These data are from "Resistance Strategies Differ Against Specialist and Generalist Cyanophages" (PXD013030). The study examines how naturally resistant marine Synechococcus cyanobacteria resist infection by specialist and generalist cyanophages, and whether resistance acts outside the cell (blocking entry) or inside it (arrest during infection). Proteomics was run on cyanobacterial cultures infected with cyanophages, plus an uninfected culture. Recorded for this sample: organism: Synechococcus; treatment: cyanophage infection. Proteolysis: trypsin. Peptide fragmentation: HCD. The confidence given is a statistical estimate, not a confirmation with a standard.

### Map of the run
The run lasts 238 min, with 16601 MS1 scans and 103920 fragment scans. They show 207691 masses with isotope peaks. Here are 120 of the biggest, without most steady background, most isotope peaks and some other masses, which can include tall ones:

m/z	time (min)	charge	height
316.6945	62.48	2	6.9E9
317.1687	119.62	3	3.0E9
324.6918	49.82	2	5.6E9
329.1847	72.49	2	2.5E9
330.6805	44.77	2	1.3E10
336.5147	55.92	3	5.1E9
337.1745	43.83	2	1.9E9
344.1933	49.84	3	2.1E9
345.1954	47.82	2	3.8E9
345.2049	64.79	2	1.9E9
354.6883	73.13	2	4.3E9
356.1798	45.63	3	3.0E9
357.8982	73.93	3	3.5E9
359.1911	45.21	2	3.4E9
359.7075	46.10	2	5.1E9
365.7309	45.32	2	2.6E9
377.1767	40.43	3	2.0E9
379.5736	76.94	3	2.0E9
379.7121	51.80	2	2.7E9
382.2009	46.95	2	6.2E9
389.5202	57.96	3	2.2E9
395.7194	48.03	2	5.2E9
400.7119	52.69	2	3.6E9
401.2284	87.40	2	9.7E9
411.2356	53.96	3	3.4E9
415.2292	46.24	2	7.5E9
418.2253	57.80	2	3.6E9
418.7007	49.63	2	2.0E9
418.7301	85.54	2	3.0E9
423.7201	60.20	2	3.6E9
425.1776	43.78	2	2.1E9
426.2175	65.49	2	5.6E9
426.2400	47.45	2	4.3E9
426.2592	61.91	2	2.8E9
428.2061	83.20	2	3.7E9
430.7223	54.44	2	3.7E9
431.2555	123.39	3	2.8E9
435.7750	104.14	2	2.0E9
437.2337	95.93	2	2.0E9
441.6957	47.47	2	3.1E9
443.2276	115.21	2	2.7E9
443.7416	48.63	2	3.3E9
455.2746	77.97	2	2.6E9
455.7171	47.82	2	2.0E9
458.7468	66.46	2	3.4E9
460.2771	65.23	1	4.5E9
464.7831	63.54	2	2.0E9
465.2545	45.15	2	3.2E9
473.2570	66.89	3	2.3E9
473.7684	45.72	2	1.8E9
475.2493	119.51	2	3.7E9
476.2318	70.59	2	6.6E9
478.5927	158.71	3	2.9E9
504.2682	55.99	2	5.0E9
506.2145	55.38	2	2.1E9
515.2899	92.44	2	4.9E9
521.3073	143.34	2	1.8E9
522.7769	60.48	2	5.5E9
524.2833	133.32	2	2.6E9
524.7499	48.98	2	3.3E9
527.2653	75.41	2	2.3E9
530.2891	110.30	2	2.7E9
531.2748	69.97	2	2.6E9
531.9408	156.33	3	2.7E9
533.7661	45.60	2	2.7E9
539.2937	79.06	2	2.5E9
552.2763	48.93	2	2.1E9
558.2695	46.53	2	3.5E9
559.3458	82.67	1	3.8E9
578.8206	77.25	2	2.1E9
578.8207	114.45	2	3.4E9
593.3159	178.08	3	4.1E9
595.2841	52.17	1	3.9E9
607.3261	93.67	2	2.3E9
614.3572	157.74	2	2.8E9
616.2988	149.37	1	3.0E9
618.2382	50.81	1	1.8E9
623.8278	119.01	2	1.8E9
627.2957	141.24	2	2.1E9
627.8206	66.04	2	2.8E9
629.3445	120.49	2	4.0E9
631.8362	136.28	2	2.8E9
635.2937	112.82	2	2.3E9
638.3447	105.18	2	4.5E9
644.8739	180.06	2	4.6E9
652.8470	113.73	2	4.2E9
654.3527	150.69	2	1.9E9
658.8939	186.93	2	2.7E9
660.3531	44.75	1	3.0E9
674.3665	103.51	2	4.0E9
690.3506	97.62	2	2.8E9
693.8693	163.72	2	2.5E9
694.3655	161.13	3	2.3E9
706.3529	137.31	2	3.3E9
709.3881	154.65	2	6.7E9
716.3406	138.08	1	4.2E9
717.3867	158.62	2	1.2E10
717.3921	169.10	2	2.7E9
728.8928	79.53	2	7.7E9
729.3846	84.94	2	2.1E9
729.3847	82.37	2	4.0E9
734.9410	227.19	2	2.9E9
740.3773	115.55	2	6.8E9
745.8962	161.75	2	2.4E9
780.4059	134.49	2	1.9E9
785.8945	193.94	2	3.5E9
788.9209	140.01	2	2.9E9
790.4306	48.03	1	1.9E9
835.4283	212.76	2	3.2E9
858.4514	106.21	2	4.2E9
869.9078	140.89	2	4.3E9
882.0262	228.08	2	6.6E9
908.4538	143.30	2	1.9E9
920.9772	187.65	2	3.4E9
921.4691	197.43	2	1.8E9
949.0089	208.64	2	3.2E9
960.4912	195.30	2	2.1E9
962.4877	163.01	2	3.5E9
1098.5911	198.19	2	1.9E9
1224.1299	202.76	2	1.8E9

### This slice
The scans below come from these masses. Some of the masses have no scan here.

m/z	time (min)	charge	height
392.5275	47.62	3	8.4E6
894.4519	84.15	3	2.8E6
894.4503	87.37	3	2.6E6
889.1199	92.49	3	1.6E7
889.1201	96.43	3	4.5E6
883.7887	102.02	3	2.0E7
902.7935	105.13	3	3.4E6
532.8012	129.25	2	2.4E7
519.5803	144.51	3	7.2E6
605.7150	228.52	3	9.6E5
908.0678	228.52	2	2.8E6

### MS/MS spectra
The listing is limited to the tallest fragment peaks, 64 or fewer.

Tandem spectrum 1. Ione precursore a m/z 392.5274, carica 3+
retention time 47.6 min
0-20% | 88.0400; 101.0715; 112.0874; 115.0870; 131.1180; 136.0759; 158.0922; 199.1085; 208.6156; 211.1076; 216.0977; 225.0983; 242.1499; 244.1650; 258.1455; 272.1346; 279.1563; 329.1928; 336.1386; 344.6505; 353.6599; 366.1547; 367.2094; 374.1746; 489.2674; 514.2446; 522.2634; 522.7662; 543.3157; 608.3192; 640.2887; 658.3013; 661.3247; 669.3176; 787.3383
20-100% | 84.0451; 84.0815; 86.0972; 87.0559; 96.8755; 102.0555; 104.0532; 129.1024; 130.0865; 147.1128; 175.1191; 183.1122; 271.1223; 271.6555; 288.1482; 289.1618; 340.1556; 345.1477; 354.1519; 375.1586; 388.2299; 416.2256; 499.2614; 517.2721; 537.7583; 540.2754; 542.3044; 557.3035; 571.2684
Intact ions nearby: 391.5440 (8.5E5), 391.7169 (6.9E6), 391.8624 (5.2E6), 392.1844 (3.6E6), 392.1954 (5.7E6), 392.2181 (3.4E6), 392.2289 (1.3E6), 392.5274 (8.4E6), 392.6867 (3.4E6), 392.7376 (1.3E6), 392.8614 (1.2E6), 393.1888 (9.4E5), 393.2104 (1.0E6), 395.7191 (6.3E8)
Best match: MRPEGSEVNR selected as M+1 (high)
Peak labels: 84.0451: imm(E-H2O); 87.0559: imm(N); 102.0555: imm(E); 104.0532: imm(M); 112.0874: imm(R-NH3); 158.0922: y1-NH3; 175.1191: y1; 271.1223: b2-NH3; 272.1346: y2-NH3; 288.1482: b2; 289.1618: y2; 388.2299: y3; 499.2614: y4-H2O; 514.2446: b4; 517.2721: y4; 522.2634: y9²⁺; 522.7662: y9²⁺ iso1; 571.2684: b5; 640.2887: b6-H2O; 658.3013: b6; 661.3247: y6; 787.3383: b7

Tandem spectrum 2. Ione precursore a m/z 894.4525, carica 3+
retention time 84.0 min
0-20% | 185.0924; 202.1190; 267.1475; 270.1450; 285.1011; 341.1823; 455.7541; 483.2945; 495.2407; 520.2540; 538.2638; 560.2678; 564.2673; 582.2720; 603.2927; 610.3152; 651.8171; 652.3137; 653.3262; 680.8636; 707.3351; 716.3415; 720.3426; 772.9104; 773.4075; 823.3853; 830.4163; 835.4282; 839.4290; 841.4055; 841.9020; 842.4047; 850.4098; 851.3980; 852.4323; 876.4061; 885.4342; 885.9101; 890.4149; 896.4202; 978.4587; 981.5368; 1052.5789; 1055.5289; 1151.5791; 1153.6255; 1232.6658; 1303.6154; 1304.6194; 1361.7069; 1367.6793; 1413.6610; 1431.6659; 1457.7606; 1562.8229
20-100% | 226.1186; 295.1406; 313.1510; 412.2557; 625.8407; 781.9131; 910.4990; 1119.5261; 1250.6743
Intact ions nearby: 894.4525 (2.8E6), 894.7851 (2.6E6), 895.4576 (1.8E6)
Best match: M[Oxidation]HPISPGSAPQPSQPTAAP[Oxidation]TAAAAPPAK (very low)
Peak labels: 185.0924: internal-SP; 226.1186: internal-PQ; 270.1450: internal-PTA; 285.1011: b2; 295.1406: internal-QPS-H2O; 313.1510: internal-QPS; 341.1823: internal-PTAA; 412.2557: y4; 455.7541: y10²⁺; 483.2945: y5; 495.2407: b4; 538.2638: internal-PQPSQ; 560.2678: b11²⁺; 564.2673: b5-H2O; 582.2720: b5; 625.8407: y14²⁺; 652.3137: b13²⁺; 680.8636: y15-H2O²⁺; 707.3351: b14-H2O²⁺; 716.3415: b14²⁺; 772.9104: y17-H2O²⁺; 773.4075: y17-NH3²⁺; 781.9131: y17²⁺; 823.3853: b8; 830.4163: b9-CH4SO; 841.9020: b17-H2O²⁺; 842.4047: b17-NH3²⁺; 876.4061: b9-H2O; 910.4990: y10; 981.5368: y11; 1052.5789: y12; 1055.5289: b11-CH4SO; 1119.5261: b11; 1153.6255: y13; 1232.6658: y14-H2O; 1250.6743: y14; 1303.6154: b13; 1304.6194: b13 iso1; 1361.7069: y15-NH3; 1367.6793: b14-CH4SO; 1413.6610: b14-H2O; 1431.6659: b14; 1562.8229: y17

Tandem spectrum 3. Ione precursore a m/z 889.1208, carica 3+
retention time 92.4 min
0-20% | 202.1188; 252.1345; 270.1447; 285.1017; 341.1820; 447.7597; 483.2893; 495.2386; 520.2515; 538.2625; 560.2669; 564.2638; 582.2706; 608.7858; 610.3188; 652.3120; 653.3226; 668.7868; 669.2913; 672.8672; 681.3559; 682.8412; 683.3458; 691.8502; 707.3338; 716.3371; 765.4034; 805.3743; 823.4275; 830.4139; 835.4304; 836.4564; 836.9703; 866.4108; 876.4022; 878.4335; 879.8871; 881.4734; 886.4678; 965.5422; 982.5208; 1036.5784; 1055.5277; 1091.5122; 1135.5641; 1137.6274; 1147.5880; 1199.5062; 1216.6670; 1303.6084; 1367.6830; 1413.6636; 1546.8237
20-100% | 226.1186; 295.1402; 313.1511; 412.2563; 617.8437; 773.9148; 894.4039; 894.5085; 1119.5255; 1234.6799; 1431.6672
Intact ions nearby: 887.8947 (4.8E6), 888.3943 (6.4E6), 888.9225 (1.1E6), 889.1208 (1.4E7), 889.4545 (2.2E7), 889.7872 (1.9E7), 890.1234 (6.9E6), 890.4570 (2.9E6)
Best match: M[Oxidation]HPISPGSAPQPSQPTAAPTAAAAPPAK (high)
Peak labels: 226.1186: internal-PQ; 252.1345: internal-PTA-H2O; 270.1447: internal-PTA; 285.1017: b2; 295.1402: internal-QPS-H2O; 313.1511: internal-QPS; 341.1820: internal-PTAA; 412.2563: y4; 447.7597: y10²⁺; 483.2893: y5; 495.2386: b4; 538.2625: internal-PQPSQ; 560.2669: b11²⁺; 564.2638: b5-H2O; 582.2706: b5; 617.8437: y14²⁺; 652.3120: b13²⁺; 672.8672: y15-H2O²⁺; 707.3338: b14-H2O²⁺; 716.3371: b14²⁺; 765.4034: y17-NH3²⁺; 773.9148: y17²⁺; 805.3743: b8-H2O; 830.4139: b9-CH4SO; 876.4022: b9-H2O; 886.4678: y19²⁺; 894.5085: y10; 965.5422: y11; 1036.5784: y12; 1055.5277: b11-CH4SO; 1119.5255: b11; 1137.6274: y13; 1216.6670: y14-H2O; 1234.6799: y14; 1303.6084: b13; 1413.6636: b14-H2O; 1431.6672: b14; 1546.8237: y17

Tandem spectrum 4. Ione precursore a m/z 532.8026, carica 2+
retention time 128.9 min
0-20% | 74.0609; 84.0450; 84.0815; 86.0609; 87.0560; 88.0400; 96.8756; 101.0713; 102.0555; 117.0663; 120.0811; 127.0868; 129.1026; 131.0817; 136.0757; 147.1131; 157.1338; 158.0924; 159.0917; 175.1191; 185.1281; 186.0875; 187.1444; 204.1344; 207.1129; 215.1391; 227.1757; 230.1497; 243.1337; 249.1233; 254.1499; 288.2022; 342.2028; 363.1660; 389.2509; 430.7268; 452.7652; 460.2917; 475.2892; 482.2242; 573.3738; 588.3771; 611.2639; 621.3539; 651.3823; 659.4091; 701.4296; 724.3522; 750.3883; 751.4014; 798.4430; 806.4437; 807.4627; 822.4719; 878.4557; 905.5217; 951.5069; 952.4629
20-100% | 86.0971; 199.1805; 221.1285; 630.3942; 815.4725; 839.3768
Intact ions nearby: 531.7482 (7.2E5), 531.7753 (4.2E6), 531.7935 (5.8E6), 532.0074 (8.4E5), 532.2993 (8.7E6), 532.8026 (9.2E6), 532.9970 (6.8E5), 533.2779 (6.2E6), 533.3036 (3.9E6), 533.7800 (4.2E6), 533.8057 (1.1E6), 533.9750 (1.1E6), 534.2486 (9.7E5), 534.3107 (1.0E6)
Best match: IEYALGTIGK (high)
Peak labels: 74.0609: imm(T); 84.0450: imm(E-H2O); 84.0815: imm(K-NH3); 86.0971: imm(L/I); 102.0555: imm(E); 129.1026: y1-H2O; 136.0757: imm(Y); 147.1131: y1; 204.1344: y2; 215.1391: a2; 243.1337: b2; 475.2892: y5; 588.3771: y6; 659.4091: y7; 822.4719: y8; 951.5069: y9
Likely co-fragmented peptide: TFNAGLATLR, 2+, precursor 532.30. Ions: 175.1191: y1; 249.1233: b2; 288.2022: y2; 363.1660: b3; 389.2509: y3; 460.2917: y4; 573.3738: y5; 630.3942: y6; 701.4296: y7; 815.4725: y8

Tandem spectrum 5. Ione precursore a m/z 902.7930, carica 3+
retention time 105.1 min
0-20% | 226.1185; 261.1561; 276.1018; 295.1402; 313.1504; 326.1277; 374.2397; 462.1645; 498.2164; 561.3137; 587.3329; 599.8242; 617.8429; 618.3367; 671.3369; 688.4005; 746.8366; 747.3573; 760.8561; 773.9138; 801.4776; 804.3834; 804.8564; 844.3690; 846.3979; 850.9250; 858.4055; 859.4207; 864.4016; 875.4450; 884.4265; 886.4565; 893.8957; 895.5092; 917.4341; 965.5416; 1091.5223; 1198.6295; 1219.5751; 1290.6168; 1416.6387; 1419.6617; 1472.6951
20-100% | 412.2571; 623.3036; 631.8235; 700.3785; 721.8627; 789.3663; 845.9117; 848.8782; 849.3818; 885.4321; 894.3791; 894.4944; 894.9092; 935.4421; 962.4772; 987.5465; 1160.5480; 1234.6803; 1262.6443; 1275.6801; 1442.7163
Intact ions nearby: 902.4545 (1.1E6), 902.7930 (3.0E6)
Best match: MH[Carbamidomethyl]PISPGSAPQPSQPTAAPTAAAAPPAK (very low); [Carbamidomethyl]-MHPISPGSAPQPSQPTAAPTAAAAPPAK (very low)
The fragments leave the site open.
Peak labels for the first candidate: 295.1402: internal-QPS-H2O; 313.1504: internal-QPS; 326.1277: b2; 412.2571: y4; 617.8429: y14²⁺; 623.3036: b5; 773.9138: y17²⁺; 846.3979: b8-H2O; 864.4016: b8; 894.4944: y10; 917.4341: b9-H2O; 935.4421: b9; 965.5416: y11; 1160.5480: b11; 1234.6803: y14; 1472.6951: b14

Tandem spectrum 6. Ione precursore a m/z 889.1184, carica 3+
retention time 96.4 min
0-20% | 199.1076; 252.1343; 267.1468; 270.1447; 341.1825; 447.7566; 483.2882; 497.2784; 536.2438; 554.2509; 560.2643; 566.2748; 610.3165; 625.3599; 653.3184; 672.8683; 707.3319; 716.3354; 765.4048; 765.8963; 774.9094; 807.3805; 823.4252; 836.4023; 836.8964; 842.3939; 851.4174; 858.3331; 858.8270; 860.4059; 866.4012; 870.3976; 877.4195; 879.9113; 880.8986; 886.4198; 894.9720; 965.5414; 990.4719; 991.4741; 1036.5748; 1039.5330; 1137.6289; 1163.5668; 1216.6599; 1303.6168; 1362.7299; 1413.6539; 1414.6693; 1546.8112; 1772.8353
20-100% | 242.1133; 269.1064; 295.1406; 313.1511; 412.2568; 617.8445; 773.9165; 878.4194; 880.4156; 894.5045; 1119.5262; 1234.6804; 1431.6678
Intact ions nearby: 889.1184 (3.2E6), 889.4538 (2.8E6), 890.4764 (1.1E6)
The same precursor as scan 3, but 4 min later. A modification may sit on another residue here, which would move the fragments between the two sites. Recurring here: that scan's y10²⁺, y11, y12, y13, y14, y14²⁺, y17 and y17²⁺.
Best match: MHPISPGSAP[Oxidation]QPSQPTAAPTAAAAPPAK (high)
Peak labels: 199.1076: internal-PT; 242.1133: internal-P[Oxidation]Q; 252.1343: internal-PTA-H2O; 269.1064: b2; 270.1447: internal-PTA; 313.1511: internal-AP[Oxidation]Q; 341.1825: internal-PTAA; 412.2568: y4; 447.7566: y10²⁺; 483.2882: y5; 560.2643: b11²⁺; 566.2748: b5; 617.8445: y14²⁺; 625.3599: y7; 672.8683: y15-H2O²⁺; 707.3319: b14-H2O²⁺; 716.3354: b14²⁺; 765.4048: y17-NH3²⁺; 773.9165: y17²⁺; 807.3805: b8; 842.3939: b17-NH3²⁺; 860.4059: b9-H2O; 877.4195: b18-H2O²⁺; 878.4194: b9; 886.4198: b18²⁺; 894.5045: y10; 965.5414: y11; 991.4741: b10; 1036.5748: y12; 1119.5262: b11; 1137.6289: y13; 1216.6599: y14-H2O; 1234.6804: y14; 1303.6168: b13; 1362.7299: y15; 1413.6539: b14-H2O; 1414.6693: b14-H2O iso1; 1431.6678: b14; 1546.8112: y17

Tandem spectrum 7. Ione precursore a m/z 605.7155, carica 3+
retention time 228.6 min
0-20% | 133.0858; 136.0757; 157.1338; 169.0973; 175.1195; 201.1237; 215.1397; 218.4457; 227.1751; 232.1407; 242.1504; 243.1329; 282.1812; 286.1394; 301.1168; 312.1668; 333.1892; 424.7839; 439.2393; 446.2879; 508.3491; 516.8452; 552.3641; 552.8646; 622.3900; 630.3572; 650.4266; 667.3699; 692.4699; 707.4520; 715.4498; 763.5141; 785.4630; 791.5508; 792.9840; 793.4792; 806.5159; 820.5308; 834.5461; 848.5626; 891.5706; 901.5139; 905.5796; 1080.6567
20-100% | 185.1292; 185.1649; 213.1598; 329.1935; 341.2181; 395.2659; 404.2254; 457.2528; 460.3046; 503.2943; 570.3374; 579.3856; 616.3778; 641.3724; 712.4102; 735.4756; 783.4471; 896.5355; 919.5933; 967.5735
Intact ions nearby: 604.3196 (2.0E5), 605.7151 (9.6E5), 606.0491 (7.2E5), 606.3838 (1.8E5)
Best match: VLQPALLLAIAAALQPGR (high)
Peak labels: 157.1338: internal-AL-CO; 169.0973: internal-PA; 175.1195: y1; 185.1292: internal-AL; 185.1649: a2; 213.1598: b2; 227.1751: internal-LL; 232.1407: y2; 242.1504: internal-LQ; 282.1812: internal-PAL; 312.1668: y3-NH3; 329.1935: y3; 341.2181: b3; 395.2659: internal-PALL; 439.2393: y4-H2O; 457.2528: y4; 508.3491: internal-PALLL; 570.3374: y5; 579.3856: internal-PALLLA; 622.3900: b6; 641.3724: y6; 712.4102: y7; 735.4756: b7; 783.4471: y8; 793.4792: y16-NH3²⁺; 848.5626: b8; 896.5355: y9; 919.5933: b9; 967.5735: y10; 1080.6567: y11

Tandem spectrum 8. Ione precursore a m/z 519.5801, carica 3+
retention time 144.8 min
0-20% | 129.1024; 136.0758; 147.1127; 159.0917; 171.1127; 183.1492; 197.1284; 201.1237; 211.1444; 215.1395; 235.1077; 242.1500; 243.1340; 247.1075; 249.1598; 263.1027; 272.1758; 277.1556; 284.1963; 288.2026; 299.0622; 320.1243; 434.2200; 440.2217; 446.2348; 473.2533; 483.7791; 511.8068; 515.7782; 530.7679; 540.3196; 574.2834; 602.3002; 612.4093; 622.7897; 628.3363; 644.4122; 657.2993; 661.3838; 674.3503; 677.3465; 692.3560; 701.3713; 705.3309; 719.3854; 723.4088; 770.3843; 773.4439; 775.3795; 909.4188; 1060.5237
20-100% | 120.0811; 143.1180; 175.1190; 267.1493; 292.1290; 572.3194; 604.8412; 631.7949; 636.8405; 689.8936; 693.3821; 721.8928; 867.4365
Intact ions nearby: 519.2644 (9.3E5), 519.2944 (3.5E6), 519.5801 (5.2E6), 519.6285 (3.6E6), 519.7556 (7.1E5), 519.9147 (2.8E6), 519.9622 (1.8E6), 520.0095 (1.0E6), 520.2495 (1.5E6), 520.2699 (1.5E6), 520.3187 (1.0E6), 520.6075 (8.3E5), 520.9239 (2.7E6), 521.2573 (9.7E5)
Best match: FFDSN[Deamidated]GDELDRLK (high)
Peak labels: 120.0811: imm(F); 129.1024: y1-H2O; 147.1127: y1; 267.1493: a2; 473.2533: y8²⁺; 530.7679: y9²⁺; 574.2834: y10²⁺; 622.7897: y11-H2O²⁺; 631.7949: y11²⁺; 644.4122: y5; 705.3309: y12²⁺; 773.4439: y6; 1060.5237: y9

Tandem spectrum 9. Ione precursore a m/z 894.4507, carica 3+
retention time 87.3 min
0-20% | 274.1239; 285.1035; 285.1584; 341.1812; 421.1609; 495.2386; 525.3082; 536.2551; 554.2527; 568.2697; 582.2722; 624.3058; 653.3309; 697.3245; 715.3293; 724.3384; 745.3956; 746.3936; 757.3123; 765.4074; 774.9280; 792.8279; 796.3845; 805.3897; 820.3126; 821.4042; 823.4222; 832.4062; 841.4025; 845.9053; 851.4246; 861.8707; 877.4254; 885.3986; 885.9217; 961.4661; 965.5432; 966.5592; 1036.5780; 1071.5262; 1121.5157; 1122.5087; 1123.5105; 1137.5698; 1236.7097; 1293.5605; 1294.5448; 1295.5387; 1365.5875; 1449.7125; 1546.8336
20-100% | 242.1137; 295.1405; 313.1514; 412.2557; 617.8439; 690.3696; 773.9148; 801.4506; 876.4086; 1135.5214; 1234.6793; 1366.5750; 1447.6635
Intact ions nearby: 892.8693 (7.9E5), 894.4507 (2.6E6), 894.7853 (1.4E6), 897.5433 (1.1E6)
Best match: M[Oxidation]HPISPGSAP[Oxidation]QPSQPTAAPTAAAAPPAK (very low); M[Oxidation]HPISP[Oxidation]GSAPQPSQPTAAPTAAAAPPAK (very low)
The fragments leave the site open.
Peak labels for the first candidate: 242.1137: internal-P[Oxidation]Q; 285.1035: b2; 285.1584: internal-AAAA; 313.1514: internal-AP[Oxidation]Q; 341.1812: internal-PTAA; 412.2557: y4; 495.2386: b4; 568.2697: b11²⁺; 582.2722: b5; 617.8439: y14²⁺; 715.3293: b14-H2O²⁺; 724.3384: b14²⁺; 765.4074: y17-NH3²⁺; 773.9148: y17²⁺; 876.4086: b9-H2O; 965.5432: y11; 1036.5780: y12; 1071.5262: b11-CH4SO; 1135.5214: b11; 1234.6793: y14; 1447.6635: b14; 1546.8336: y17

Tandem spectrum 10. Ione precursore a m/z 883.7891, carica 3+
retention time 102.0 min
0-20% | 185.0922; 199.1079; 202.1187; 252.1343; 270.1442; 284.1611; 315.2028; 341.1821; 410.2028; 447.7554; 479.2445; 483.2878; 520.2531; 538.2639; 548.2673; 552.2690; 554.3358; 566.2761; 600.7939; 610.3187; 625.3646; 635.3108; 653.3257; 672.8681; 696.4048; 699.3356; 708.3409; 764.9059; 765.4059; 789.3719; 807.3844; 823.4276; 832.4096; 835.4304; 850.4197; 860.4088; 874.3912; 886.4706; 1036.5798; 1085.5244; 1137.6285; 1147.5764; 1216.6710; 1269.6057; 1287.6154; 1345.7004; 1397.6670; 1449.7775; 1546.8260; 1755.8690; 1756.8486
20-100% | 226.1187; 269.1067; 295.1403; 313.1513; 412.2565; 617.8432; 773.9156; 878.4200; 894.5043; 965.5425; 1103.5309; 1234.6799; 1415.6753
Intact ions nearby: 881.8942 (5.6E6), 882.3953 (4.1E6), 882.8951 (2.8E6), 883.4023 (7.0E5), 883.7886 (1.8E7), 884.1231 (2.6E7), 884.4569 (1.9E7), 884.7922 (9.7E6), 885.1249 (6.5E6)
Against scan 6, this peptide measures about 15.99 Da lighter. Recurring here: that scan's y10²⁺, y11, y12, y13, y14, y14²⁺, y17 and y17²⁺. Moved by the same mass, divided by the ion's charge: that scan's b11 to 1103.5309, b11²⁺ to 552.2690, b13 to 1287.6154, b14 to 1415.6753, b14²⁺ to 708.3409.
Best match: MHPISPGSAPQPSQPTAAPTAAAAPPAK (high)
Peak labels: 185.0922: internal-SP; 199.1079: internal-PT; 226.1187: internal-PQ; 252.1343: internal-PTA-H2O; 269.1067: b2; 270.1442: internal-PTA; 295.1403: internal-QPS-H2O; 313.1513: internal-QPS; 315.2028: y3; 341.1821: internal-PTAA; 410.2028: internal-PQPS; 412.2565: y4; 447.7554: y10²⁺; 479.2445: b4; 483.2878: y5; 538.2639: internal-PQPSQ; 548.2673: b5-H2O; 552.2690: b11²⁺; 554.3358: y6; 566.2761: b5; 600.7939: b12²⁺; 617.8432: y14²⁺; 625.3646: y7; 635.3108: b13-H2O²⁺; 672.8681: y15-H2O²⁺; 696.4048: y8; 699.3356: b14-H2O²⁺; 708.3409: b14²⁺; 764.9059: y17-H2O²⁺; 765.4059: y17-NH3²⁺; 773.9156: y17²⁺; 789.3719: b8-H2O; 807.3844: b8; 850.4197: a9; 860.4088: b9-H2O; 878.4200: b9; 886.4706: y19²⁺; 894.5043: y10; 965.5425: y11; 1036.5798: y12; 1085.5244: b11-H2O; 1103.5309: b11; 1137.6285: y13; 1216.6710: y14-H2O; 1234.6799: y14; 1269.6057: b13-H2O; 1287.6154: b13; 1345.7004: y15-NH3; 1397.6670: b14-H2O; 1415.6753: b14; 1449.7775: y16; 1546.8260: y17

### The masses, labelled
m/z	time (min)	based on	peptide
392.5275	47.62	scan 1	MRPEGSEVNR selected as M+1
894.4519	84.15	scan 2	M[Oxidation]HPISPGSAPQPSQPTAAP[Oxidation]TAAAAPPAK (only a guess)
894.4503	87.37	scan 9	M[Oxidation]HPISPGSAP[Oxidation]QPSQPTAAPTAAAAPPAK (only a guess)
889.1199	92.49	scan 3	M[Oxidation]HPISPGSAPQPSQPTAAPTAAAAPPAK
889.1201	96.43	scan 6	MHPISPGSAP[Oxidation]QPSQPTAAPTAAAAPPAK
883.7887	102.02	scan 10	MHPISPGSAPQPSQPTAAPTAAAAPPAK
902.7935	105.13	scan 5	MH[Carbamidomethyl]PISPGSAPQPSQPTAAPTAAAAPPAK (only a guess)
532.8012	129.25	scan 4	IEYALGTIGK
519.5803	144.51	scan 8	FFDSN[Deamidated]GDELDRLK
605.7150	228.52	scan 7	VLQPALLLAIAAALQPGR
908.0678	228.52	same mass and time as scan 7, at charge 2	VLQPALLLAIAAALQPGR